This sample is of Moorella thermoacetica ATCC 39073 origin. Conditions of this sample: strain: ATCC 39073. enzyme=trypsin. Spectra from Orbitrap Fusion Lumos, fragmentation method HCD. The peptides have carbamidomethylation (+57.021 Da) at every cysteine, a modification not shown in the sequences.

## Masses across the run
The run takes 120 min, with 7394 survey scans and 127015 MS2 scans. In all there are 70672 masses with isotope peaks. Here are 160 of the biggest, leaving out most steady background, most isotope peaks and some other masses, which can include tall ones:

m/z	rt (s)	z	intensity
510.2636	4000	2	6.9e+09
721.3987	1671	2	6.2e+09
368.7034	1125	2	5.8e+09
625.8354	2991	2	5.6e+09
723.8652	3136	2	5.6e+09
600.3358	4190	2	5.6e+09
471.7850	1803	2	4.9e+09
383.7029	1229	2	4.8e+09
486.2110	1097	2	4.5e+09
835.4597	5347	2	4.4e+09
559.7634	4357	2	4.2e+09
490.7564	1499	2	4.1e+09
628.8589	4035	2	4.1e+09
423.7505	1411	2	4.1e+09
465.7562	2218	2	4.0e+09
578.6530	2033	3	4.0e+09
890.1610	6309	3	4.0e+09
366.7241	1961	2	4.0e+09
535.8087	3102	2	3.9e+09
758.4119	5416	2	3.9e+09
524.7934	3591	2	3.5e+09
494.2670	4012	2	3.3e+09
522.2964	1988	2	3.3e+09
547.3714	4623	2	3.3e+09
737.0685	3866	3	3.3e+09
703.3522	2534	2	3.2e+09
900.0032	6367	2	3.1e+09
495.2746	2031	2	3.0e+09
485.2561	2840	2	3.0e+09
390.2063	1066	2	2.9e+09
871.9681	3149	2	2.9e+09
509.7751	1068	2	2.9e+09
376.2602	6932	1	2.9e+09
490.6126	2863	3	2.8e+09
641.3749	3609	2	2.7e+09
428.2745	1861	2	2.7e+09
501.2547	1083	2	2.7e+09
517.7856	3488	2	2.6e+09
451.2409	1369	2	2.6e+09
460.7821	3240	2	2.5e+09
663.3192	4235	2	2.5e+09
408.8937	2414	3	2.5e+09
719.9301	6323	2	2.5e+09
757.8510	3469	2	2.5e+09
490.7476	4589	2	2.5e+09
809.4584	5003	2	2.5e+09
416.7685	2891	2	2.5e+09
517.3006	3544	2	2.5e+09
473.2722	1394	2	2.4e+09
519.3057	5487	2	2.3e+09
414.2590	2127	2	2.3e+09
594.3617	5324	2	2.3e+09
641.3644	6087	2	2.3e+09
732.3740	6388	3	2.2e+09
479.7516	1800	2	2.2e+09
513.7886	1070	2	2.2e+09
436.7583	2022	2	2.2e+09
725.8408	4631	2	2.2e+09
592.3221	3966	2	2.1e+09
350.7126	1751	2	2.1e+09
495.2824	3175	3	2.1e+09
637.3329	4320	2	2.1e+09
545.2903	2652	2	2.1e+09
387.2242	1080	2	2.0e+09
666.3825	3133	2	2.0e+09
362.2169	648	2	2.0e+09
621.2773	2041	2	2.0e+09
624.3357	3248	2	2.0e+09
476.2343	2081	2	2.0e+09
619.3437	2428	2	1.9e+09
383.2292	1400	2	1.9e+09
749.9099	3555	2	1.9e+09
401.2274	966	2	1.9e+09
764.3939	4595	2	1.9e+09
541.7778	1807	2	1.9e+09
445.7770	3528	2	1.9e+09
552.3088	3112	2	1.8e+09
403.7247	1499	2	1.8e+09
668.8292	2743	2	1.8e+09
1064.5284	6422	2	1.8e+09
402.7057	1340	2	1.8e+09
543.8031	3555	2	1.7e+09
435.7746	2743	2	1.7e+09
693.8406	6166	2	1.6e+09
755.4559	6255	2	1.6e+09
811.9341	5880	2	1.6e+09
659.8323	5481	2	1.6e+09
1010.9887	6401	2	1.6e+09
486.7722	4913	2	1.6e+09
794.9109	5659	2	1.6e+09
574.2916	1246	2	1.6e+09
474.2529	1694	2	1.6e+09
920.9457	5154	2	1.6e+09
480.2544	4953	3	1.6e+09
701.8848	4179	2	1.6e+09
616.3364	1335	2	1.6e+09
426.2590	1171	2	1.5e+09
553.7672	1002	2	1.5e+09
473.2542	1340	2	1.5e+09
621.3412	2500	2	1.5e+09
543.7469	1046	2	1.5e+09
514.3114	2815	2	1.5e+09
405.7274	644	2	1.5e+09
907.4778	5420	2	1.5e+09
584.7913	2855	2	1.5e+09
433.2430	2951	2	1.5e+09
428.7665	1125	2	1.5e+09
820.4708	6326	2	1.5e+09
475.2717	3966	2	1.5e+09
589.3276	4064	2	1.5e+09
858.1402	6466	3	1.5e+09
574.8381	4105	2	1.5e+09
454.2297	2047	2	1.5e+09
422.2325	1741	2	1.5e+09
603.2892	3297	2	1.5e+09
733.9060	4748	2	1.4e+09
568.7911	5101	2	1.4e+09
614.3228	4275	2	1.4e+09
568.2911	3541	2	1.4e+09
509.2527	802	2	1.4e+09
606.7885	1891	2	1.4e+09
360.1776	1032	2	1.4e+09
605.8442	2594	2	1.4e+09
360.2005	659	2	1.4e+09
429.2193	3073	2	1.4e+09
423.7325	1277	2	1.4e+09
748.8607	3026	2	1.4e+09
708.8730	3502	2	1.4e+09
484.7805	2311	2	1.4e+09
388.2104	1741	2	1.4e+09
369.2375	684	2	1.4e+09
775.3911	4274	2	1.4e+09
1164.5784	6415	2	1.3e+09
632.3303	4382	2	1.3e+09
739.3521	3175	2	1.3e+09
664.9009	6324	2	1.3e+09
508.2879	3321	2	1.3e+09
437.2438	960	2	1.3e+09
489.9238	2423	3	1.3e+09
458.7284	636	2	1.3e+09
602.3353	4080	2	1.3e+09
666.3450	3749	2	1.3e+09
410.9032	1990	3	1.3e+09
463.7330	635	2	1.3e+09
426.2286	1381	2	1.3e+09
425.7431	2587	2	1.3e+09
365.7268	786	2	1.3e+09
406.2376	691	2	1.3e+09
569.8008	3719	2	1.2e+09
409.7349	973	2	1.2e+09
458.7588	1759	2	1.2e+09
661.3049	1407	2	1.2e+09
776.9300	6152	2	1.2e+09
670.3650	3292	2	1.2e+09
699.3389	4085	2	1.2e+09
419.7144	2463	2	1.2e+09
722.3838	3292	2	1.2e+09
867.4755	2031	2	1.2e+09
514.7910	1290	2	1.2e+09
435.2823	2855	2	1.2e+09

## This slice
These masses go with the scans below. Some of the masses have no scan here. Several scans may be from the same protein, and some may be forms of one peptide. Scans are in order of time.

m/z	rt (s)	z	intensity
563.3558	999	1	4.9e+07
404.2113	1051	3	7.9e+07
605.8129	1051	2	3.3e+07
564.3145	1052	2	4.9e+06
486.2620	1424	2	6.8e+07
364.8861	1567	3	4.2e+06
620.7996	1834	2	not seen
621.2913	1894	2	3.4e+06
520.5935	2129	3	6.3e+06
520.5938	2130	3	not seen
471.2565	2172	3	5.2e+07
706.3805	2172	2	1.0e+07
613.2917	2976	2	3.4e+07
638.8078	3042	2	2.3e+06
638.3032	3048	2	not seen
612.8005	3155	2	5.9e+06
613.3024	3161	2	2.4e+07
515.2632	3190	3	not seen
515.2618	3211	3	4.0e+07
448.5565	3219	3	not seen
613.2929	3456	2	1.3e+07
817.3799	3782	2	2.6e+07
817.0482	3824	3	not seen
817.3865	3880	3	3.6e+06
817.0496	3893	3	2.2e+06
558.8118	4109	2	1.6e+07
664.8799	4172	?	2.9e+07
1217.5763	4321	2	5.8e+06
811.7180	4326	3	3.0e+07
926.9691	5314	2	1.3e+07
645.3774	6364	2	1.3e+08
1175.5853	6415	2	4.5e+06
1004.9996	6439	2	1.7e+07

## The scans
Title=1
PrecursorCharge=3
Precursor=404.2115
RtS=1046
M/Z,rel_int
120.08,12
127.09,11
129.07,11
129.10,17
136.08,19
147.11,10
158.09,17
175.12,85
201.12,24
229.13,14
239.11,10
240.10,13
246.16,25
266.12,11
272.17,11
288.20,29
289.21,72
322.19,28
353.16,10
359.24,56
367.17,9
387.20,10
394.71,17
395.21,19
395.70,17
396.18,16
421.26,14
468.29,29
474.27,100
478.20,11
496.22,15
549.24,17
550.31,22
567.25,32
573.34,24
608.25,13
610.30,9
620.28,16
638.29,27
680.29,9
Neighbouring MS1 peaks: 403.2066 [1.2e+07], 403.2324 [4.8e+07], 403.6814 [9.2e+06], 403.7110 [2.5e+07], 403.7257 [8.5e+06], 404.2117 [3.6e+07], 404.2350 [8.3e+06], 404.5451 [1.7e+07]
Marked peaks: y(1) +R at 175.12, y(2) +A at 246.16, y(3) +L at 359.24, y(4) +D at 474.27, y(5) +V at 573.34, b(2) +AG at 129.07, b(3) +H at 266.12, b(4) +T at 367.17, b(5) +E at 496.22, b(6) +A at 567.25, b(7) +A at 638.29, y(1)-NH3 at 158.09, y(2)-NH3 at 229.13, b(5)-H2O at 478.20, b(6)-H2O at 549.24, b(7)-H2O at 620.28, a(7) at 610.30, HT internal at 239.11
Leading candidate: AGHTEAAVDLAR
P(correct): 99%
Other possibilities: none
Source protein: Riboflavin biosynthesis protein RibBA (ribBA, Q2RK05)

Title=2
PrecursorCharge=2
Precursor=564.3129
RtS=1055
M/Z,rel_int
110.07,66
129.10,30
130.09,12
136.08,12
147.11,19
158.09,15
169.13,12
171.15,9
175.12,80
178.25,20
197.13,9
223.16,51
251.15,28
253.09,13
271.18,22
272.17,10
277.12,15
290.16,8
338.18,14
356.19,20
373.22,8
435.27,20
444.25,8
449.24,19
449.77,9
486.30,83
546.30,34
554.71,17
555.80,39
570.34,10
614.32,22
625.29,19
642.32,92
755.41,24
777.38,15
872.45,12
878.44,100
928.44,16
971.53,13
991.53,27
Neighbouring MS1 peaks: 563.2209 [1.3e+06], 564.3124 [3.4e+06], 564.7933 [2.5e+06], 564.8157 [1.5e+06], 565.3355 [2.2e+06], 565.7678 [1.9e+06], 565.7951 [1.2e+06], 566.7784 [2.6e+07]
Marked peaks: y(1) +R at 175.12, y(3) +PT at 373.22, y(4) +L at 486.30, y(8) at 872.45, b(6) at 642.32, b(7) +L at 755.41, y(1)-NH3 at 158.09, y(3)-NH3 at 356.19, b(6)-NH3 at 625.29, a(6) at 614.32, precursor-NH3++ at 555.80
Leading candidate: RVAEADLPTR
P(correct): 99%
Other possibilities: none
Source protein: Riboflavin biosynthesis protein RibBA (ribBA, Q2RK05)

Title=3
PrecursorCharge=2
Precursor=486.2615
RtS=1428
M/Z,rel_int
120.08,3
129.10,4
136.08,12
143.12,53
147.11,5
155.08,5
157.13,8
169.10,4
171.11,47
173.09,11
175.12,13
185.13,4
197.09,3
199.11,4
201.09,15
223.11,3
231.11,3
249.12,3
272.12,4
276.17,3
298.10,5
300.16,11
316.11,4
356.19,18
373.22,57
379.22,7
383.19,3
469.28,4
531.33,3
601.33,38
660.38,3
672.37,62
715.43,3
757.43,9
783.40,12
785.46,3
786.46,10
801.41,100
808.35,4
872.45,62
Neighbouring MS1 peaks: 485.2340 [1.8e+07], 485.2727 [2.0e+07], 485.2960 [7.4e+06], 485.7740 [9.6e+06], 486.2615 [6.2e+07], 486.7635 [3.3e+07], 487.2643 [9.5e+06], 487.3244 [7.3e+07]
Against scan 2, this peptide measures about 156.10 Da lighter. Shared peaks include scan 2's y(1), y(3) and y(8).
Marked peaks: y(1) +R at 175.12, y(2) +T at 276.17, y(3) +P at 373.22, y(5) +DL at 601.33, y(6) +A at 672.37, y(7) +E at 801.41, y(8) +A at 872.45, b(2) +VA at 171.11, b(3) +E at 300.16, y(3)-NH3 at 356.19, y(4)-NH3 at 469.28, y(7)-H2O at 783.40, a(2) at 143.12, AE-CO internal at 173.09, PT internal at 199.11, AE internal at 201.09, AEA internal at 272.12
Leading candidate: VAEADLPTR
P(correct): 99%
Other possibilities: none
Source protein: Riboflavin biosynthesis protein RibBA (ribBA, Q2RK05)

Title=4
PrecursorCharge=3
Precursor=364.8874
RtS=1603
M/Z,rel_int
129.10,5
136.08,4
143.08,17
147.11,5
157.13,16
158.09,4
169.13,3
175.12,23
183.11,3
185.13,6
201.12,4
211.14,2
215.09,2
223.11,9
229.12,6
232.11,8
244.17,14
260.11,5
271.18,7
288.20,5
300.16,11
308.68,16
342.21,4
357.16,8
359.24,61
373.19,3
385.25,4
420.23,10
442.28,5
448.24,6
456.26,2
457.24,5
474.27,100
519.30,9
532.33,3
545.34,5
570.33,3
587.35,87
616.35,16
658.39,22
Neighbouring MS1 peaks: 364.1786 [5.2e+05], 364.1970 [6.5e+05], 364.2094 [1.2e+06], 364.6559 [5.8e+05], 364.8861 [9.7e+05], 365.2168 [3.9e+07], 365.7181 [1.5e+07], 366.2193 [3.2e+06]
Marked peaks: y(1) +R at 175.12, y(2) +L at 288.20, y(3) +P at 385.25, y(4) +F at 532.33, b(4) at 448.24, y(1)-NH3 at 158.09, y(2)-NH3 at 271.18
Leading candidate: RPGHIFPLR
P(correct): 90%
Other possibilities: none
Source protein: Riboflavin biosynthesis protein RibBA (ribBA, Q2RK05)
Probable second peptide in the scan: AALDAIR, 2+, precursor 365.22. Ions: b(2) at 143.08, y(3) at 359.24, y(4) at 474.27, y(5) at 587.35, y(6) at 658.39

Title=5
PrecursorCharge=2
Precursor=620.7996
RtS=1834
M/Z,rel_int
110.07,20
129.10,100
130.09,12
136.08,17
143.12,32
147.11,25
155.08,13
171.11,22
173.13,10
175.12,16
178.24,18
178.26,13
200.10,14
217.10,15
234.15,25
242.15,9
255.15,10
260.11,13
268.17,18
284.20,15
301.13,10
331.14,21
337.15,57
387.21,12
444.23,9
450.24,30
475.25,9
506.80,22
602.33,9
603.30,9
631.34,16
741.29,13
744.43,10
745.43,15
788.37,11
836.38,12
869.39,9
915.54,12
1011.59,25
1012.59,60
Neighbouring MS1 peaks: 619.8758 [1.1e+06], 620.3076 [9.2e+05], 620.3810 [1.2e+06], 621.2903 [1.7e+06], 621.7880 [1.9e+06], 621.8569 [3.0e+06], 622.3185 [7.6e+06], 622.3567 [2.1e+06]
Marked peaks: y(1) +K at 147.11, y(7) at 836.38, b(2) +AV at 171.11, b(3) +A at 242.15, y(1)-H2O at 129.10, y(1)-NH3 at 130.09, b(4)-H2O at 387.21, a(2) at 143.12, imm Y at 136.08
Leading candidate: AVAYEEIM(ox)NGK
P(correct): 90%
Other possibilities: none
Source protein: Riboflavin biosynthesis protein RibBA (ribBA, Q2RK05)

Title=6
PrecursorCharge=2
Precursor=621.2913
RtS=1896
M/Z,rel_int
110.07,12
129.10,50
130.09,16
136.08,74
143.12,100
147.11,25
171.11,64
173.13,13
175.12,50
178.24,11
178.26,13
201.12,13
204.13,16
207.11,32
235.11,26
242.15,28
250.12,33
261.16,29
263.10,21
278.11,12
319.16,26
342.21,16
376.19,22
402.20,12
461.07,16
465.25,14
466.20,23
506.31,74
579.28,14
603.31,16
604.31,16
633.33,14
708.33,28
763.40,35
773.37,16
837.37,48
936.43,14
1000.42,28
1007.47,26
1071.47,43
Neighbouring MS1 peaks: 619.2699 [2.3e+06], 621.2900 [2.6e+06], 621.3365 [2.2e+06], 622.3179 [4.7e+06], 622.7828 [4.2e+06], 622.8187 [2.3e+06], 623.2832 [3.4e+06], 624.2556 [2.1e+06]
Compared with scan 5, the neutral mass is about 0.98 Da heavier. Shared peaks include that scan's b(2), b(3) and y(1). Moved by the same mass: that scan's y(7) to 837.37.
Marked peaks: y(1) +K at 147.11, y(2) +G at 204.13, y(3) +N(deam) at 319.16, y(4) +M(ox) at 466.20, y(5) +I at 579.28, y(6) +E at 708.33, y(7) +E at 837.37, y(8) +Y at 1000.42, y(9) +A at 1071.47, b(2) +AV at 171.11, b(3) +A at 242.15, y(1)-H2O at 129.10, y(1)-NH3 at 130.09, y(4)-CH4SO at 402.20, y(7)-CH4SO at 773.37, y(8)-CH4SO at 936.43, y(9)-CH4SO at 1007.47, a(2) at 143.12, AY-CO internal at 207.11, AY internal at 235.11, imm Y at 136.08
Leading candidate: AVAYEEIM(ox)N(deam)GK
P(correct): 99%
Other possibilities: none
Source protein: Riboflavin biosynthesis protein RibBA (ribBA, Q2RK05)

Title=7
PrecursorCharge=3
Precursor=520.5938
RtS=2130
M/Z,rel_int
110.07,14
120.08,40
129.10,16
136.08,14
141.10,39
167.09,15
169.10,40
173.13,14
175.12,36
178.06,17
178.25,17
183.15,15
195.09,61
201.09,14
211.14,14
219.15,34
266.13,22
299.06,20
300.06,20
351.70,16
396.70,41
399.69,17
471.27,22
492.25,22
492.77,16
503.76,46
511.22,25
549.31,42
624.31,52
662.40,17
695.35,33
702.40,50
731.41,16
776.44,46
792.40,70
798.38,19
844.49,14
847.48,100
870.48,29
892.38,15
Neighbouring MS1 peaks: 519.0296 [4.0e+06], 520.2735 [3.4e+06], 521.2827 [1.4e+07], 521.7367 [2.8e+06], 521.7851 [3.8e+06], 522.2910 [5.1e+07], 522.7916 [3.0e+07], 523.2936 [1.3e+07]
Marked peaks: y(1) +R at 175.12, a(2) at 173.13, imm H at 110.07, imm F at 120.08
Leading candidate: VTPEAINFM(ox)ATHGR
P(correct): 60%
Other possibilities: none
Source protein: Riboflavin biosynthesis protein RibBA (ribBA, Q2RK05), if the peptide is right
Probable second peptide in the scan: GHANIGIFGR, 2+, precursor 521.28. Ions: b(2) at 195.09, b(3) at 266.13, y(5) at 549.31, y(6) at 662.40, y(7) at 776.44, y(8) at 847.48

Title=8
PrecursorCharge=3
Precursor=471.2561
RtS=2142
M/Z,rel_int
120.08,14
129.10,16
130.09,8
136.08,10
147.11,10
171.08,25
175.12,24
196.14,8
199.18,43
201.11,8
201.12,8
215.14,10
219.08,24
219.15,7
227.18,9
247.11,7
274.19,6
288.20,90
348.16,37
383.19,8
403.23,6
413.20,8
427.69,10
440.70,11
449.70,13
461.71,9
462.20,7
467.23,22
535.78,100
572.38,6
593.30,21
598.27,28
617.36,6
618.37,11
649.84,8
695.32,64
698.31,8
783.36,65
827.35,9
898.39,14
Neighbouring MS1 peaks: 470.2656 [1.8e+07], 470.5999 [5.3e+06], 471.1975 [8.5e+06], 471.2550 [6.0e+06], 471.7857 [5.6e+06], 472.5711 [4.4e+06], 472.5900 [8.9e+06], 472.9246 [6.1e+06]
Marked peaks: y(1) +R at 175.12, y(2) +L at 288.20, y(3) +D at 403.23, y(9)++ at 535.78, y(10)++ +D at 593.30, y(11)++ +I at 649.84, b(2) +LI at 227.18, a(2) at 199.18, IDPS internal at 413.20
Leading candidate: LIDPSTRPEDLR
P(correct): 95%
Other possibilities: none
Source protein: Riboflavin biosynthesis protein RibBA (ribBA, Q2RK05)

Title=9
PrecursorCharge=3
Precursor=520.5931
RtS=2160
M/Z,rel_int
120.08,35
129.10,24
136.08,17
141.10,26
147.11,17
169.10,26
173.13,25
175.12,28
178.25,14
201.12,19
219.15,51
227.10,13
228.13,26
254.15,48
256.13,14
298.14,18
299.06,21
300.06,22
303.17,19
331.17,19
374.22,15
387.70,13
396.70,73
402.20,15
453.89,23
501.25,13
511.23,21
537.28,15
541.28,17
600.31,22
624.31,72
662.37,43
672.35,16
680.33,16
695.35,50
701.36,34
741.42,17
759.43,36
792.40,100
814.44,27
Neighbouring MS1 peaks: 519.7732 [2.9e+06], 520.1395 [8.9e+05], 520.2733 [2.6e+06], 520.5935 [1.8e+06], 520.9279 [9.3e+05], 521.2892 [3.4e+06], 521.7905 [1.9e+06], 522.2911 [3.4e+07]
Marked peaks: y(1) +R at 175.12, y(5) at 541.28, y(12)++ at 680.33, y(12)+++ at 453.89, b(2) +VT at 201.12, a(2) at 173.13, imm F at 120.08
Leading candidate: VTPEAINFM(ox)ATHGR
P(correct): 60%
Other possibilities: none
Source protein: Riboflavin biosynthesis protein RibBA (ribBA, Q2RK05), if the peptide is right
Probable second peptide in the scan: VFPASYAAGR, 2+, precursor 519.77. Ions: y(4) at 374.22, y(5) at 537.28, y(6) at 624.31, y(7) at 695.35, y(8) at 792.40

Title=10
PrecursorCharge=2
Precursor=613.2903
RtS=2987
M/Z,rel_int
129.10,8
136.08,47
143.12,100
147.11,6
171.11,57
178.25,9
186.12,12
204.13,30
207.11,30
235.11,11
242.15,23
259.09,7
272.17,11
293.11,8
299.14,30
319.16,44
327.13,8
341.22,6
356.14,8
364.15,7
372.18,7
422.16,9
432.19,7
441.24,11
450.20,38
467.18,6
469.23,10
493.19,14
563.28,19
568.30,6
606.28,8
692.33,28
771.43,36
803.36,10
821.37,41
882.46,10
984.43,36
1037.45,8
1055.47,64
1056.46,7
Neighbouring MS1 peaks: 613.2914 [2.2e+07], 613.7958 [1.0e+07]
Compared with scan 6, this peptide measures about 16.00 Da lighter. The peaks in common include that scan's b(2), b(3), y(1), y(2) and y(3). Shifted by that mass: that scan's y(4) to 450.20, y(5) to 563.28, y(6) to 692.33, y(7) to 821.37, y(8) to 984.43.
Marked peaks: y(1) +K at 147.11, y(2) +G at 204.13, y(3) +N(deam) at 319.16, y(4) +M at 450.20, y(5) +I at 563.28, y(6) +E at 692.33, y(7) +E at 821.37, y(8) +Y at 984.43, y(9) +A at 1055.47, b(2) +AV at 171.11, b(3) +A at 242.15, y(1)-H2O at 129.10, y(2)-H2O at 186.12, y(4)-H2O at 432.19, y(7)-H2O at 803.36, y(9)-H2O at 1037.45, a(2) at 143.12, AY-CO internal at 207.11, AY internal at 235.11, EE internal at 259.09, YE internal at 293.11, AYE internal at 364.15, EEI internal at 372.18, YEE internal at 422.16, AYEE internal at 493.19, imm Y at 136.08
Leading candidate: AVAYEEIMN(deam)GK
P(correct): 99%
Other possibilities: none
Source protein: Riboflavin biosynthesis protein RibBA (ribBA, Q2RK05)

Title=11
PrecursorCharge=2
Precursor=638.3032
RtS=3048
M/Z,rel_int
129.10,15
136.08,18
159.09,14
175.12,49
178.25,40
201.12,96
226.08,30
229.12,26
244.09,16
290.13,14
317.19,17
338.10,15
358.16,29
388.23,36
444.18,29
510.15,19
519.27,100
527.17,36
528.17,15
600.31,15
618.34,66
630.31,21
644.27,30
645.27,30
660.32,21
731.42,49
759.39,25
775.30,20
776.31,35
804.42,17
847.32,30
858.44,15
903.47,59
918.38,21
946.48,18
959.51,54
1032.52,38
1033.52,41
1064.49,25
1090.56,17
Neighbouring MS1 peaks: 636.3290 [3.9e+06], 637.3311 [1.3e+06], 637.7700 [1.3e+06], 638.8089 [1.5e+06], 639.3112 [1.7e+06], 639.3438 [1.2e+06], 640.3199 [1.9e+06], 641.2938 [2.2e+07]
Marked peaks: y(1) +R at 175.12, y(3) +AA at 317.19, y(4) +A at 388.23, y(5) +M at 519.27, y(6) +V at 618.34, y(7) +L at 731.42, y(9) +GD at 903.47, y(10) +E at 1032.52, b(2) +EN at 244.09, b(2)-H2O at 226.08, b(5)-H2O at 527.17, y(10) 13C at 1033.52
Leading candidate: ENEGDLVMAAAR
P(correct): 99%
Other possibilities: none
Source protein: Riboflavin biosynthesis protein RibBA (ribBA, Q2RK05)

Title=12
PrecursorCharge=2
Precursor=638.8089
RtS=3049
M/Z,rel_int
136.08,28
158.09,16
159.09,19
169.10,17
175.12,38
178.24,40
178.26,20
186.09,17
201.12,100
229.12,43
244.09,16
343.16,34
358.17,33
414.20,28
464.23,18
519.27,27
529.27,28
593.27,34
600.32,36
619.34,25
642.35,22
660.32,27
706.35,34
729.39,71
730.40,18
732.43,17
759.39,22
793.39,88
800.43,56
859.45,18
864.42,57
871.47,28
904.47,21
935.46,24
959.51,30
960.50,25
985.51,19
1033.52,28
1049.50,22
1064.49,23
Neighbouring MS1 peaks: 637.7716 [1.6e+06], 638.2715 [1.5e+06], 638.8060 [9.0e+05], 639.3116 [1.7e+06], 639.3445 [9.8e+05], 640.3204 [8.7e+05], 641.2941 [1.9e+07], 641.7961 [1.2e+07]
Marked peaks: y(1) +R at 175.12, y(5) at 519.27, b(2) +EN at 244.09, y(1)-NH3 at 158.09
Leading candidate: ENEGDLVMAAAR via the M+1 peak
P(correct): 30%
Other possibilities: none
Source protein: Riboflavin biosynthesis protein RibBA (ribBA, Q2RK05), if the peptide is right

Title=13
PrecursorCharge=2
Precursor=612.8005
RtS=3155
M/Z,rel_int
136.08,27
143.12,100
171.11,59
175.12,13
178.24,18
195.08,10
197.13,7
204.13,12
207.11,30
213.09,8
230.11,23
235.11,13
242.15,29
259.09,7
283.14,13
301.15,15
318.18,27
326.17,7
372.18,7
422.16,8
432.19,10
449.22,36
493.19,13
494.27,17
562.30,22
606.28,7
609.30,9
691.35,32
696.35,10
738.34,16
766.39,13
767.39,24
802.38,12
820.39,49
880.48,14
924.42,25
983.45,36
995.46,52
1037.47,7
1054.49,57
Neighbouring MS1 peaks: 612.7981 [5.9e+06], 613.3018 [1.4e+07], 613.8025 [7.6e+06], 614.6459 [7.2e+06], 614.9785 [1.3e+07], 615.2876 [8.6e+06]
Relative to scan 10, this peptide measures about 0.98 Da lighter. Shared peaks include that scan's b(2), b(3) and y(2). Shifted by that mass: that scan's y(3) to 318.18, y(4) to 449.22, y(5) to 562.30, y(6) to 691.35, y(7) to 820.39.
Marked peaks: y(2) +GK at 204.13, y(3) +N at 318.18, y(4) +M at 449.22, y(5) +I at 562.30, y(6) +E at 691.35, y(7) +E at 820.39, y(8) +Y at 983.45, y(9) +A at 1054.49, b(2) +AV at 171.11, b(3) +A at 242.15, y(3)-NH3 at 301.15, y(4)-NH3 at 432.19, y(7)-H2O at 802.38, y(9)-NH3 at 1037.47, a(2) at 143.12, AY-CO internal at 207.11, AY internal at 235.11, EE internal at 259.09, EEI internal at 372.18, YEE internal at 422.16, AYEE internal at 493.19, imm Y at 136.08
Leading candidate: AVAYEEIMNGK
P(correct): 99%
Other possibilities: none
Source protein: Riboflavin biosynthesis protein RibBA (ribBA, Q2RK05)

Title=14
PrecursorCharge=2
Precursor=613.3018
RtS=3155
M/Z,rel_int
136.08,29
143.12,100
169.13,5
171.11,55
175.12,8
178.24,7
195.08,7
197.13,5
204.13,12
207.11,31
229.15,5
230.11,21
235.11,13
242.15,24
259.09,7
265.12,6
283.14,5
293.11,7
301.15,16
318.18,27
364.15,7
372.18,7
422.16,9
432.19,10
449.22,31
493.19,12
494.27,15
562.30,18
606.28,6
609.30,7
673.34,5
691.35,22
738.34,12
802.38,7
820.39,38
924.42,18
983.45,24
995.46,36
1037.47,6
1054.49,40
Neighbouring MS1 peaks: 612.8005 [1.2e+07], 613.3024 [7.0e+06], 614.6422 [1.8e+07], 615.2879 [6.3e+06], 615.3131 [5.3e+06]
Marked peaks: y(2) +GK at 204.13, y(3) +N at 318.18, y(4) +M at 449.22, y(5) +I at 562.30, y(6) +E at 691.35, y(7) +E at 820.39, y(8) +Y at 983.45, y(9) +A at 1054.49, b(2) +AV at 171.11, b(3) +A at 242.15, y(3)-NH3 at 301.15, y(4)-NH3 at 432.19, y(6)-H2O at 673.34, y(7)-H2O at 802.38, y(9)-NH3 at 1037.47, a(2) at 143.12, AY-CO internal at 207.11, AY internal at 235.11, EE internal at 259.09, YE-CO internal at 265.12, YE internal at 293.11, AYE internal at 364.15, EEI internal at 372.18, YEE internal at 422.16, AYEE internal at 493.19, imm Y at 136.08
Leading candidate: AVAYEEIMNGK via the M+1 peak
P(correct): 99%
Other possibilities: none
Source protein: Riboflavin biosynthesis protein RibBA (ribBA, Q2RK05)

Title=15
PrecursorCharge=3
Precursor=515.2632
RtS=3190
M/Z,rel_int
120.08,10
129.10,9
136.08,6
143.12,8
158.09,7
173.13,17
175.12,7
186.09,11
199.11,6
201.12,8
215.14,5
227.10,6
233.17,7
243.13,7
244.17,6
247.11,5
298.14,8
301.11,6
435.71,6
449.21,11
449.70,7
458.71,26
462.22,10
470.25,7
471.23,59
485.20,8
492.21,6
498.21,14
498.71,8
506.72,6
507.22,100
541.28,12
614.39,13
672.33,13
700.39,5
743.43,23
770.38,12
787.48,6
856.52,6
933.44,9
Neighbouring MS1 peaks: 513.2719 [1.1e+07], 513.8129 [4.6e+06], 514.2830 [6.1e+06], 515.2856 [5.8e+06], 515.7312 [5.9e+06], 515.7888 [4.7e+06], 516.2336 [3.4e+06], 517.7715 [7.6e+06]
Marked peaks: y(1) +R at 175.12, y(4) +THG at 470.25, y(5) +A at 541.28, y(6) +M at 672.33, y(8) +NF at 933.44, b(2) +VT at 201.12, y(1)-NH3 at 158.09, y(8)-NH3++ at 458.71, a(2) at 173.13, PEA internal at 298.14, imm F at 120.08
Leading candidate: VTPEAINFMATHGR
P(correct): 90%
Other possibilities: none
Source protein: Riboflavin biosynthesis protein RibBA (ribBA, Q2RK05)

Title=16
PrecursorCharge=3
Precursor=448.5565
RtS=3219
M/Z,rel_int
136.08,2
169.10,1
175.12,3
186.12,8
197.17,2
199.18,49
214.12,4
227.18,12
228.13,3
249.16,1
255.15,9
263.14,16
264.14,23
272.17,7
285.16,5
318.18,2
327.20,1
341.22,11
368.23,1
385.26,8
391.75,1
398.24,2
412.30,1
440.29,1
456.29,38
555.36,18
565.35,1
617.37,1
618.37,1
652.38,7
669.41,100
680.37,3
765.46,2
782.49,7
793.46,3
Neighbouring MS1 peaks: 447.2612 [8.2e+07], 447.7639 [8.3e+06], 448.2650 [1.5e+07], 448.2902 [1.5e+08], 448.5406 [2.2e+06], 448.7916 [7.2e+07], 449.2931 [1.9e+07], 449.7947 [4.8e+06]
Marked peaks: no ion series assigned
Leading candidate: no confident match

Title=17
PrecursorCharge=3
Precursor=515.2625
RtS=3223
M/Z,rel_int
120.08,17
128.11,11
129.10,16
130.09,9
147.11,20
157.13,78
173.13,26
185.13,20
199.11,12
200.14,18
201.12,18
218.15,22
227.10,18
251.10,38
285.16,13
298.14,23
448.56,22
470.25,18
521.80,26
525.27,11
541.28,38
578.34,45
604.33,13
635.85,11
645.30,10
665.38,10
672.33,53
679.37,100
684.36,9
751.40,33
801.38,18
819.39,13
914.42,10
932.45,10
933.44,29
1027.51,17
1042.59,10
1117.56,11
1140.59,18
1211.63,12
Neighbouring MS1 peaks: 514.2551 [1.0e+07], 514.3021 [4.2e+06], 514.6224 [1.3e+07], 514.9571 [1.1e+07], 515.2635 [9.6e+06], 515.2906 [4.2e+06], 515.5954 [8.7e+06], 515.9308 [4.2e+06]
The same precursor as scan 15. Shared peaks include that scan's b(2), y(4), y(5), y(6) and y(8).
Marked peaks: y(4) at 470.25, y(5) +A at 541.28, y(6) +M at 672.33, y(7) +F at 819.39, y(8) +N at 933.44, y(10) +AI at 1117.56, y(12)+++ +PE at 448.56, b(2) +VT at 201.12, y(7)-H2O at 801.38, a(2) at 173.13, PEA internal at 298.14, PEAIN internal at 525.27, imm F at 120.08
Leading candidate: VTPEAINFMATHGR
P(correct): 99%
Other possibilities: none
Source protein: Riboflavin biosynthesis protein RibBA (ribBA, Q2RK05)

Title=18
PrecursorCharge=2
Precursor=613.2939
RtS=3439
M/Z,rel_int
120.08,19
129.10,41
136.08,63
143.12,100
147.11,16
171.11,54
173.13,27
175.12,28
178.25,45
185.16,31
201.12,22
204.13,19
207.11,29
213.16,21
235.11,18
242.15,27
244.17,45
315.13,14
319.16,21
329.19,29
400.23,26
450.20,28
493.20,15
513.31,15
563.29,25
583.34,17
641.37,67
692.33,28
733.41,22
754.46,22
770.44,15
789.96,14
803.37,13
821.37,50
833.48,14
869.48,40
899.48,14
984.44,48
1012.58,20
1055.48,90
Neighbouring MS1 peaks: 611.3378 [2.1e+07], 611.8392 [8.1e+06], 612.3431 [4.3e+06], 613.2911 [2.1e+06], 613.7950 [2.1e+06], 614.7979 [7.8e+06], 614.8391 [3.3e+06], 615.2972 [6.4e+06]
Same precursor as scan 10, but 8 min later. Recurring here: scan 10's y(2), y(3), y(4), y(5), y(6), y(7), y(8) and y(9).
Marked peaks: y(1) +K at 147.11, y(2) +G at 204.13, y(3) +N(deam) at 319.16, y(4) +M at 450.20, y(5) +I at 563.29, y(6) +E at 692.33, y(7) +E at 821.37, y(8) +Y at 984.44, y(9) +A at 1055.48, b(2) +AV at 171.11, b(3) +A at 242.15, y(1)-H2O at 129.10, y(7)-H2O at 803.37, a(2) at 143.12, AY-CO internal at 207.11, AY internal at 235.11, AYEE internal at 493.20, imm Y at 136.08
Leading candidate: AVAYEEIMN(deam)GK
P(correct): 99%
Other possibilities: none
Source protein: Riboflavin biosynthesis protein RibBA (ribBA, Q2RK05)

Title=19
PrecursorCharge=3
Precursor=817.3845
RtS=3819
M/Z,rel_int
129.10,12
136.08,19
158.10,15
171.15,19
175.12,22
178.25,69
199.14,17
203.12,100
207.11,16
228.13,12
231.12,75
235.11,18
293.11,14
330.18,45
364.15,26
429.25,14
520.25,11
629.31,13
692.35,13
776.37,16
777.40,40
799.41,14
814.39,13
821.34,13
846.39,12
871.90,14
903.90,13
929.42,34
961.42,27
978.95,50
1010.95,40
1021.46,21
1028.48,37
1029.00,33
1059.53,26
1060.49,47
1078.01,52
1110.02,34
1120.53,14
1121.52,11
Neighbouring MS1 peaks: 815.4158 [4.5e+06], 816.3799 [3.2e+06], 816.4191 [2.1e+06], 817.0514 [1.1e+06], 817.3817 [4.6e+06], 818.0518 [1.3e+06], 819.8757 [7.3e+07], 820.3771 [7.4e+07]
Marked peaks: y(1) +R at 175.12, y(15)++ at 846.39, y(16)++ +D at 903.90, y(17)++ +D at 961.42, y(18)++ +V at 1010.95, y(19)++ +V at 1060.49, y(20)++ +V at 1110.02, b(2) +MV at 231.12, b(3) +V at 330.18, b(4) +V at 429.25, y(15)-CH4SO++ at 814.39, y(16)-CH4SO++ at 871.90, y(17)-CH4SO++ at 929.42, y(18)-CH4SO++ at 978.95, y(19)-CH4SO++ at 1028.48, y(20)-CH4SO++ at 1078.01, a(2) at 203.12
Leading candidate: MVVVVDDEDRENEGDLVM(ox)AAAR via the M+1 peak
P(correct): 90%
Other possibilities: none
Source protein: Riboflavin biosynthesis protein RibBA (ribBA, Q2RK05)

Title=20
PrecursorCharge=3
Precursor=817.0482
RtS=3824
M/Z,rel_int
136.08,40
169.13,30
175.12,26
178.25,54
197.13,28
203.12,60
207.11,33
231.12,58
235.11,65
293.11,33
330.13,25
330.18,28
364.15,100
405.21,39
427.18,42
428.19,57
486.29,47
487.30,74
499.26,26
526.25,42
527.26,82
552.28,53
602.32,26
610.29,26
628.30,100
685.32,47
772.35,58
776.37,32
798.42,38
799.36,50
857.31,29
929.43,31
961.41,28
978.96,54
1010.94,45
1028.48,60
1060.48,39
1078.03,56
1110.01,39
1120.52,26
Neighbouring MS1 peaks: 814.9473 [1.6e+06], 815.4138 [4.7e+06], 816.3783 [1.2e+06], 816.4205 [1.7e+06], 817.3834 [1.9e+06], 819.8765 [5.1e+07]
Marked peaks: y(1) +R at 175.12, y(17)++ at 961.41, y(18)++ +V at 1010.94, y(19)++ +V at 1060.48, y(20)++ +V at 1110.01, b(2) +MV at 231.12, b(3) +V at 330.18, y(19)-CH4SO++ at 1028.48, a(2) at 203.12
Leading candidate: MVVVVDDEDRENEGDLVM(ox)AAAR
P(correct): 60%
Other possibilities: none
Source protein: Riboflavin biosynthesis protein RibBA (ribBA, Q2RK05), if the peptide is right

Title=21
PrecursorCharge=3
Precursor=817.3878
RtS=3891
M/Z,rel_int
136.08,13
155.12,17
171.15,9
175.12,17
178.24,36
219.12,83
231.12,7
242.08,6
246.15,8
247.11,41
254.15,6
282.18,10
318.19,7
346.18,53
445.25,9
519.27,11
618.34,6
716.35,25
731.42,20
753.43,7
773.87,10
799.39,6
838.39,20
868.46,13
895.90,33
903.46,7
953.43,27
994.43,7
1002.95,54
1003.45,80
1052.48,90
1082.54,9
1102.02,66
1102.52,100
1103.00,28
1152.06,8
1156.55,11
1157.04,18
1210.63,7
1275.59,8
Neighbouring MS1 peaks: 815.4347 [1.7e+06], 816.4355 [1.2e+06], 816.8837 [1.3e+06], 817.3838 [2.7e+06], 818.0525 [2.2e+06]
Marked peaks: y(1) +R at 175.12, y(2) +A at 246.15, y(5) +MAA at 519.27, y(6) +V at 618.34, y(7) +L at 731.42, y(9) +GD at 903.46, y(12) +ENE at 1275.59, y(13)++ +R at 716.35, y(14)++ +D at 773.87, y(15)++ +E at 838.39, y(16)++ +D at 895.90, y(17)++ +D at 953.43, y(18)++ +V at 1002.95, y(19)++ +V at 1052.48, y(20)++ +V at 1102.02, b(2) +M(ox)V at 247.11, b(3) +V at 346.18, b(4) +V at 445.25, y(18)-NH3++ at 994.43, b(3)-CH4SO at 282.18, b(10)-H2O at 1156.55, a(2) at 219.12, a(3) at 318.19, VM internal at 231.12, y(18)++ 13C at 1003.45, y(20)++ 13C at 1102.52
Leading candidate: M(ox)VVVVDDEDRENEGDLVMAAAR via the M+1 peak
P(correct): 99%
Other possibilities: none
Source protein: Riboflavin biosynthesis protein RibBA (ribBA, Q2RK05)

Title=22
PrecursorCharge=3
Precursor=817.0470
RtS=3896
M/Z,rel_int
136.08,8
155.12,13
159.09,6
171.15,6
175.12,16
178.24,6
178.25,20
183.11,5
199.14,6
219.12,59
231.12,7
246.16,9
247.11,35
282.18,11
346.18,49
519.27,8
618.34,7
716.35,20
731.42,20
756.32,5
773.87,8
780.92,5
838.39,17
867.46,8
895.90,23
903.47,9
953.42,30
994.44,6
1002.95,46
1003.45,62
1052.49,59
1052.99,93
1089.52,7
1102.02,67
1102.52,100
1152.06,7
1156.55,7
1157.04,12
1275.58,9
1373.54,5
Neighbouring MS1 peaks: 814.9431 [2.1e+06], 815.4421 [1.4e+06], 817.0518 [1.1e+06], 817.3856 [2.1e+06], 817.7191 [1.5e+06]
Relative to scan 11, the neutral mass is about 1173.53 Da heavier. Recurring here: that scan's y(1), y(5), y(6), y(7) and y(9).
Marked peaks: y(1) +R at 175.12, y(2) +A at 246.16, y(5) +MAA at 519.27, y(6) +V at 618.34, y(7) +L at 731.42, y(9) +GD at 903.47, y(13)++ at 716.35, y(14)++ +D at 773.87, y(15)++ +E at 838.39, y(16)++ +D at 895.90, y(17)++ +D at 953.42, y(18)++ +V at 1002.95, y(19)++ +V at 1052.49, y(20)++ +V at 1102.02, b(2) +M(ox)V at 247.11, b(3) +V at 346.18, y(18)-NH3++ at 994.44, b(2)-CH4SO at 183.11, b(3)-CH4SO at 282.18, a(2) at 219.12, VV-CO internal at 171.15, VV internal at 199.14, VM internal at 231.12, y(18)++ 13C at 1003.45, y(19)++ 13C at 1052.99, y(20)++ 13C at 1102.52
Leading candidate: M(ox)VVVVDDEDRENEGDLVMAAAR
P(correct): 99%
Other possibilities: none
Source protein: Riboflavin biosynthesis protein RibBA (ribBA, Q2RK05)

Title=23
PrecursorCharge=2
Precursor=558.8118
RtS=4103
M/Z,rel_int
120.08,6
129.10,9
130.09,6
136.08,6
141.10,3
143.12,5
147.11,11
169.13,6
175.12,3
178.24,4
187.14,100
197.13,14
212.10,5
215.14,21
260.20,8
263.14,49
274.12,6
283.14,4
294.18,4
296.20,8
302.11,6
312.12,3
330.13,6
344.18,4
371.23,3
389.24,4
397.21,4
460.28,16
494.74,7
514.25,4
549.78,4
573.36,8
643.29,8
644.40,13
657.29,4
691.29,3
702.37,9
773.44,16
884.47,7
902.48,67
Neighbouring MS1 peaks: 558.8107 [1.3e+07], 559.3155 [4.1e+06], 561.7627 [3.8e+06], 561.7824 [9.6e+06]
Marked peaks: y(1) +K at 147.11, y(2) +I at 260.20, y(3) +E at 389.24, y(4) +A at 460.28, y(5) +I at 573.36, y(6) +A at 644.40, y(7) +E at 773.44, y(8) +E at 902.48, b(2) +TI at 215.14, b(3) +E at 344.18, y(1)-H2O at 129.10, y(1)-NH3 at 130.09, y(3)-H2O at 371.23, y(8)-H2O at 884.47, b(2)-H2O at 197.13, a(2) at 187.14, EEA internal at 330.13
Leading candidate: TIEEAIAEIK
P(correct): 99%
Other possibilities: none
Source protein: Riboflavin biosynthesis protein RibBA (ribBA, Q2RK05)

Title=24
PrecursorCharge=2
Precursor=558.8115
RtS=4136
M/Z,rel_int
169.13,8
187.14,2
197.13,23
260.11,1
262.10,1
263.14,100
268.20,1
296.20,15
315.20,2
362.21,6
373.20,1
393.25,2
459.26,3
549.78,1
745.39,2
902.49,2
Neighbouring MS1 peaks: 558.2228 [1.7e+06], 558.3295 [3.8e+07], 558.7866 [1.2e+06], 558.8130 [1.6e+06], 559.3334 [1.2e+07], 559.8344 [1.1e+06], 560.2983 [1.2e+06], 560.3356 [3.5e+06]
Marked peaks: y(8) at 902.49, b(2)-H2O at 197.13, a(2) at 187.14
Leading candidate: TIEEAIAEIK
P(correct): 60%
Other possibilities: none
Source protein: Riboflavin biosynthesis protein RibBA (ribBA, Q2RK05), if the peptide is right

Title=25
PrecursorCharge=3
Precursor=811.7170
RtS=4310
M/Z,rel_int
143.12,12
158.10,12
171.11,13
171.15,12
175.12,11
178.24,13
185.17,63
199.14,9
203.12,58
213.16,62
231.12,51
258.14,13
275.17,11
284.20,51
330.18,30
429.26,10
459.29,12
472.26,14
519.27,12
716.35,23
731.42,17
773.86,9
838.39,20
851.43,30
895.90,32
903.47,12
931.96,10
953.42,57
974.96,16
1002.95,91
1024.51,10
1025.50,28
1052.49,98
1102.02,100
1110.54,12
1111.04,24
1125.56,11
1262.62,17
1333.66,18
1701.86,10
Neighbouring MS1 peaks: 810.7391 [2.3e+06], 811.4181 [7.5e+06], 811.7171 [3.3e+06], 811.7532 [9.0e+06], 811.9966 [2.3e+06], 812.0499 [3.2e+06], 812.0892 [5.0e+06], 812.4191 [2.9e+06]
Relative to scan 22, this peptide measures about 15.99 Da lighter. The peaks in common include scan 22's y(13)++, y(14)++, y(15)++, y(16)++, y(17)++, y(18)++, y(19)++ and y(20)++. Moved by the same mass: that scan's b(2) to 231.12, b(3) to 330.18.
Marked peaks: y(1) +R at 175.12, y(5) at 519.27, y(7) +LV at 731.42, y(9) +GD at 903.47, y(13)++ at 716.35, y(14)++ +D at 773.86, y(15)++ +E at 838.39, y(16)++ +D at 895.90, y(17)++ +D at 953.42, y(18)++ +V at 1002.95, y(19)++ +V at 1052.49, y(20)++ +V at 1102.02, b(2) +MV at 231.12, b(3) +V at 330.18, b(4) +V at 429.26, a(2) at 203.12, VV-CO internal at 171.15, VV internal at 199.14
Leading candidate: MVVVVDDEDRENEGDLVMAAAR
P(correct): 99%
Other possibilities: none
Source protein: Riboflavin biosynthesis protein RibBA (ribBA, Q2RK05)
Probable second peptide in the scan: IVAVTSCPTGIAHTYMAAEALQK, 3+, precursor 811.42. Ions: b(2) at 213.16, y(2) at 275.17, b(3) at 284.20, y(4) at 459.29, y(9) at 1024.51, y(10) at 1125.56, y(11) at 1262.62, y(12) at 1333.66, y(16) at 1701.86

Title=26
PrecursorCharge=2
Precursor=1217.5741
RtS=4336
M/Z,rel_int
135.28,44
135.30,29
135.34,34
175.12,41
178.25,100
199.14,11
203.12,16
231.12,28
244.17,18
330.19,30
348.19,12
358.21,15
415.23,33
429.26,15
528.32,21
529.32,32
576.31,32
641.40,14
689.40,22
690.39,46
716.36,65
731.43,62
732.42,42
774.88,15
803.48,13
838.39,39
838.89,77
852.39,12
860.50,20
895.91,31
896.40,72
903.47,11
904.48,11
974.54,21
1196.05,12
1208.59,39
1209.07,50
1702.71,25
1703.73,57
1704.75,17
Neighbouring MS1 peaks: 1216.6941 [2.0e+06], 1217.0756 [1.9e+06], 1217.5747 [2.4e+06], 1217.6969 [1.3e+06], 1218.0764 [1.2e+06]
Marked peaks: y(1) +R at 175.12, y(7) at 731.43, y(9) +GD at 903.47, y(13)++ at 716.36, y(15)++ +ED at 838.39, y(16)++ +D at 895.91, b(2) +MV at 231.12, b(3) +V at 330.19, b(4) +V at 429.26, b(5) +V at 528.32, b(15) at 1702.71, a(2) at 203.12, precursor-NH3++ at 1208.59, b(5) 13C at 529.32, y(15)++ 13C at 838.89, y(9) 13C at 904.48, b(15) 13C at 1703.73
Leading candidate: MVVVVDDEDRENEGDLVMAAAR via the M+1 peak
P(correct): 90%
Other possibilities: none
Source protein: Riboflavin biosynthesis protein RibBA (ribBA, Q2RK05)

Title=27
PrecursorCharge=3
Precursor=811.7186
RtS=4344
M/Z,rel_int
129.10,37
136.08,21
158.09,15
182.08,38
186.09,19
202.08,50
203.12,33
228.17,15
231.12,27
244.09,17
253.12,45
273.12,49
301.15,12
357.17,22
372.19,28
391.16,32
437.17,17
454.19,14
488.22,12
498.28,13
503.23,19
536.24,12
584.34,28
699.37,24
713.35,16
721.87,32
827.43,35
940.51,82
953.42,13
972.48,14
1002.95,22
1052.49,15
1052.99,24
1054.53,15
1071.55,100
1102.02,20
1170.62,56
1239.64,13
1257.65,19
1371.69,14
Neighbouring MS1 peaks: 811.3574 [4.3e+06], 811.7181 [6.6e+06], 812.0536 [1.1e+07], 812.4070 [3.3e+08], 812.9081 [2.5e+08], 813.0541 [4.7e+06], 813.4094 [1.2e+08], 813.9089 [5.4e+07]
The same precursor as scan 25. Shared peaks include that scan's b(2), y(17)++, y(18)++, y(19)++ and y(20)++.
Marked peaks: y(17)++ at 953.42, y(18)++ +V at 1002.95, y(19)++ +V at 1052.49, y(20)++ +V at 1102.02, b(2) +MV at 231.12, y(1)-NH3 at 158.09, a(2) at 203.12, y(19)++ 13C at 1052.99
Leading candidate: MVVVVDDEDRENEGDLVMAAAR
P(correct): 60%
Other possibilities: none
Source protein: Riboflavin biosynthesis protein RibBA (ribBA, Q2RK05), if the peptide is right
Probable second peptide in the scan: VKENIDQLMVSNAY, 2+, precursor 812.41. Ions: y(1) at 182.08, b(2) at 228.17, y(2) at 253.12, b(5) at 584.34, b(6) at 699.37, b(7) at 827.43, b(8) at 940.51, b(9) at 1071.55, b(10) at 1170.62, b(11) at 1257.65, b(12) at 1371.69

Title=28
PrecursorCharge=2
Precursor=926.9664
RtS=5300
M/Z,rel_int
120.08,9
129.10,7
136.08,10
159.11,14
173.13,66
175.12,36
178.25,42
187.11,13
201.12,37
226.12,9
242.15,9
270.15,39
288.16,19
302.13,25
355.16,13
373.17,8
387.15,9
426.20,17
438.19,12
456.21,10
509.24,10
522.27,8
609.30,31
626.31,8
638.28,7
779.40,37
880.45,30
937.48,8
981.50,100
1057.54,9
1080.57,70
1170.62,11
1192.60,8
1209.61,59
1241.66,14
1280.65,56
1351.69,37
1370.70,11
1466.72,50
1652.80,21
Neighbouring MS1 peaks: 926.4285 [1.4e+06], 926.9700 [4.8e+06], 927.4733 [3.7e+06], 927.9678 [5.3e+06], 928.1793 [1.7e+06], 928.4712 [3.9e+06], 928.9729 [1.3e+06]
Marked peaks: y(1) +R at 175.12, y(4) +AFE at 522.27, y(5) +S at 609.30, y(7) +GI at 779.40, y(8) +T at 880.45, y(9) +T at 981.50, y(10) +V at 1080.57, y(11) +E at 1209.61, y(12) +A at 1280.65, y(13) +A at 1351.69, y(14) +D at 1466.72, y(16) +SV at 1652.80, b(2) +TV at 201.12, b(3) +S at 288.16, b(3)-H2O at 270.15, b(7)-H2O at 626.31, a(2) at 173.13, VS-CO internal at 159.11, VS internal at 187.11, SVD internal at 302.13, SVDA internal at 373.17, DAAE internal at 387.15, imm F at 120.08
Leading candidate: TVSVDAAEVTTGISAFER
P(correct): 99%
Other possibilities: none
Source protein: Riboflavin biosynthesis protein RibBA (ribBA, Q2RK05)

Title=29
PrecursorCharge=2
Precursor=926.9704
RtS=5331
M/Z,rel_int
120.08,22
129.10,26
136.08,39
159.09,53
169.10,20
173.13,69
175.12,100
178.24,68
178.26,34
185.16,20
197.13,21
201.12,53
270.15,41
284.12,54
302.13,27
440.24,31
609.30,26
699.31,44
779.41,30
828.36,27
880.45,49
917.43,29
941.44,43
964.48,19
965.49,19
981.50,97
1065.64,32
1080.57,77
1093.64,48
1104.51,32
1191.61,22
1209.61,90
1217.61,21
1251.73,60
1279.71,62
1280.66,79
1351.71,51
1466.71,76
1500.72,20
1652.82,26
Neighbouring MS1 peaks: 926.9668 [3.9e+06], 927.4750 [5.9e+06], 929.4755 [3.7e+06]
Same precursor as scan 28. The peaks in common include that scan's y(8), y(9), y(10), y(11), y(12), y(13), y(14) and y(16).
Marked peaks: y(1) +R at 175.12, y(5) at 609.30, y(7) +GI at 779.41, y(8) +T at 880.45, y(9) +T at 981.50, y(10) +V at 1080.57, y(11) +E at 1209.61, y(12) +A at 1280.66, y(13) +A at 1351.71, y(14) +D at 1466.71, y(16) +SV at 1652.82, b(2) +TV at 201.12, y(9)-NH3 at 964.48, y(11)-H2O at 1191.61, b(3)-H2O at 270.15, a(2) at 173.13, SVD-H2O internal at 284.12, SVD internal at 302.13, imm F at 120.08, y(9)-NH3 13C at 965.49
Leading candidate: TVSVDAAEVTTGISAFER
P(correct): 99%
Other possibilities: none
Source protein: Riboflavin biosynthesis protein RibBA (ribBA, Q2RK05)

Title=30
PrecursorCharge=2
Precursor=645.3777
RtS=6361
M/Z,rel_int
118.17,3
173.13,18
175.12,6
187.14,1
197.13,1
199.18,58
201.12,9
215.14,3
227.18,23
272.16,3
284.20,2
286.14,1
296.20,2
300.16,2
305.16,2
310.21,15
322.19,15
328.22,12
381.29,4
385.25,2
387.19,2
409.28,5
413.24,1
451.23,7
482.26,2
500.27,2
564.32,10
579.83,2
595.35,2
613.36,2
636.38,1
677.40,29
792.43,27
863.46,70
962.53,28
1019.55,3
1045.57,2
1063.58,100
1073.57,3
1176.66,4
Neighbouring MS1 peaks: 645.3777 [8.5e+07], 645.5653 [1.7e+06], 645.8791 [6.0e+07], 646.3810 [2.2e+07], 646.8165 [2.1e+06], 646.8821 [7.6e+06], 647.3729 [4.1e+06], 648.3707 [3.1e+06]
Marked peaks: y(1) +R at 175.12, y(2) +F at 322.19, y(3) +E at 451.23, y(4) +I at 564.32, y(5) +L at 677.40, y(6) +D at 792.43, y(7) +A at 863.46, y(8) +V at 962.53, y(9) +T at 1063.58, y(10) +I at 1176.66, b(2) +LI at 227.18, b(3) +T at 328.22, b(6) +VAD at 613.36, y(2)-NH3 at 305.16, y(9)-H2O at 1045.57, y(10)-H2O++ at 579.83, b(3)-H2O at 310.21, b(4)-H2O at 409.28, b(6)-H2O at 595.35, a(2) at 199.18, precursor-H2O++ at 636.38, TV-CO internal at 173.13, IT-CO internal at 187.14, IT-H2O internal at 197.13, TV internal at 201.12, IT internal at 215.14, TVA internal at 272.16, VAD internal at 286.14, ADL internal at 300.16, ITVA internal at 385.25, TVAD internal at 387.19, ADLI internal at 413.24
Leading candidate: LITVADLIEFR
P(correct): 99%
Other possibilities: none
Source protein: Riboflavin biosynthesis protein RibBA (ribBA, Q2RK05)

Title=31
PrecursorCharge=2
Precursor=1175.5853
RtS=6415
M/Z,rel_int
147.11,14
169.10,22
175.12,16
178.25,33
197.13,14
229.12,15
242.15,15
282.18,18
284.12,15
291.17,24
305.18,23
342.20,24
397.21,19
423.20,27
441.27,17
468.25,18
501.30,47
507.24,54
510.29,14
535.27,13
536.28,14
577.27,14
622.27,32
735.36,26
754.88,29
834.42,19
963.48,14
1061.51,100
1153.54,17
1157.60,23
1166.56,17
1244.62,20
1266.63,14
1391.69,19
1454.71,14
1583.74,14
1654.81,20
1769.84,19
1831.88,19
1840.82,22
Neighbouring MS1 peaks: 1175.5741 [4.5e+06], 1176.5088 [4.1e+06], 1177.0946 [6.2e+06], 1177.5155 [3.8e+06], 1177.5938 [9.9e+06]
Marked peaks: y(1) +R at 175.12, y(5) at 535.27, y(17) at 1831.88, b(3) +LAG at 242.15, b(12) at 1244.62, precursor-NH3++ at 1166.56
Leading candidate: LAGLYPAGVICEIMNPDGTMAR via the M+1 peak
P(correct): 40%
Other possibilities: none
Source protein: Riboflavin biosynthesis protein RibBA (ribBA, Q2RK05), if the peptide is right

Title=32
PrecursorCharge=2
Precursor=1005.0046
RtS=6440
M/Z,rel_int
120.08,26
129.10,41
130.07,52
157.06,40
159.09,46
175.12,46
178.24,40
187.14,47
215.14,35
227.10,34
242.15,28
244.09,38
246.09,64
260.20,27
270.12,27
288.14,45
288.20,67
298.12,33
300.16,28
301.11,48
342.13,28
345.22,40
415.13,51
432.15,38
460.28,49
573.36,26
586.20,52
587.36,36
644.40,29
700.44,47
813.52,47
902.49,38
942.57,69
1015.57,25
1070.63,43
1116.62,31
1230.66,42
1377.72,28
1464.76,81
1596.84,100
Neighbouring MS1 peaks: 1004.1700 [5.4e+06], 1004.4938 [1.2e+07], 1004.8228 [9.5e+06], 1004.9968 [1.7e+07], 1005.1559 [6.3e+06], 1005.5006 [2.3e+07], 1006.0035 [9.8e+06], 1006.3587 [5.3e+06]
Compared with scan 23, this peptide measures about 892.39 Da heavier. Shared peaks include that scan's y(2), y(4), y(5), y(6) and y(8).
Marked peaks: y(2) +IK at 260.20, y(4) +AE at 460.28, y(5) +I at 573.36, y(6) +A at 644.40, y(8) +EE at 902.49, y(9) +I at 1015.57, y(10) +T at 1116.62, y(11) +N at 1230.66, y(12) +F at 1377.72, y(13) +S at 1464.76, b(2) +MN at 246.09, y(1)-H2O at 129.10, b(4)-NH3 at 415.13, EGI internal at 300.16, NEG internal at 301.11, imm F at 120.08
Leading candidate: MNEGISFNTIEEAIAEIK
P(correct): 99%
Other possibilities: none
Source protein: Riboflavin biosynthesis protein RibBA (ribBA, Q2RK05)

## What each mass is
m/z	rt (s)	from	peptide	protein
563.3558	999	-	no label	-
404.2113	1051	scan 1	AGHTEAAVDLAR	ribBA
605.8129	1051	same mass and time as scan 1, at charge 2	AGHTEAAVDLAR	ribBA
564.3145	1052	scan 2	RVAEADLPTR	ribBA
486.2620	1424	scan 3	VAEADLPTR	ribBA
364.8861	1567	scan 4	RPGHIFPLR	ribBA
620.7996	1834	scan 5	AVAYEEIM(ox)NGK	ribBA
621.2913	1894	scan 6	AVAYEEIM(ox)N(deam)GK	ribBA
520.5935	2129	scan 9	VTPEAINFM(ox)ATHGR (uncertain)	ribBA, if the peptide is right
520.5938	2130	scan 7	VTPEAINFM(ox)ATHGR (uncertain)	ribBA, if the peptide is right
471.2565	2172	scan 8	LIDPSTRPEDLR	ribBA
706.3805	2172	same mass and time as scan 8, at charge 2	LIDPSTRPEDLR	ribBA
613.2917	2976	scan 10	AVAYEEIMN(deam)GK	ribBA
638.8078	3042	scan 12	ENEGDLVMAAAR via the M+1 peak (only a guess)	ribBA, if the peptide is right
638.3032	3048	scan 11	ENEGDLVMAAAR	ribBA
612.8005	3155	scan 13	AVAYEEIMNGK	ribBA
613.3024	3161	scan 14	AVAYEEIMNGK via the M+1 peak	ribBA
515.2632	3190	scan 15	VTPEAINFMATHGR	ribBA
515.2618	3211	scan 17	VTPEAINFMATHGR	ribBA
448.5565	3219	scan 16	no label	-
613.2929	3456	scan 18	AVAYEEIMN(deam)GK	ribBA
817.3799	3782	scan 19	MVVVVDDEDRENEGDLVM(ox)AAAR via the M+1 peak	ribBA
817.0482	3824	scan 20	MVVVVDDEDRENEGDLVM(ox)AAAR (uncertain)	ribBA, if the peptide is right
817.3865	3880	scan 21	M(ox)VVVVDDEDRENEGDLVMAAAR via the M+1 peak	ribBA
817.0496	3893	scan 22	M(ox)VVVVDDEDRENEGDLVMAAAR	ribBA
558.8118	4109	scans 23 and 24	TIEEAIAEIK	ribBA
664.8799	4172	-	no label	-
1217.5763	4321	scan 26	MVVVVDDEDRENEGDLVMAAAR via the M+1 peak	ribBA
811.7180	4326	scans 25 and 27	MVVVVDDEDRENEGDLVMAAAR	ribBA
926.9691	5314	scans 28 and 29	TVSVDAAEVTTGISAFER	ribBA
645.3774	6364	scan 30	LITVADLIEFR	ribBA
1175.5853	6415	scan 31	LAGLYPAGVICEIMNPDGTMAR via the M+1 peak (only a guess)	ribBA, if the peptide is right
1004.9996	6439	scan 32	MNEGISFNTIEEAIAEIK	ribBA

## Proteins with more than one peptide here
- Scans 1, 2, 3, 4, 5, 6, 8, 10, 11, 13, 14, 15, 17, 18, 19, 21, 22, 23, 25, 26, 28, 29, 30 and 32: 13 peptides of Riboflavin biosynthesis protein RibBA (ribBA, Q2RK05). These scans cover residues 1-18, 22-57, 90-107, 114-134, 144-155, 192-202, 211-220 and 226-236 of its 403 residues. Scans 7, 9, 12, 20, 24, 27 and 31 may belong here too.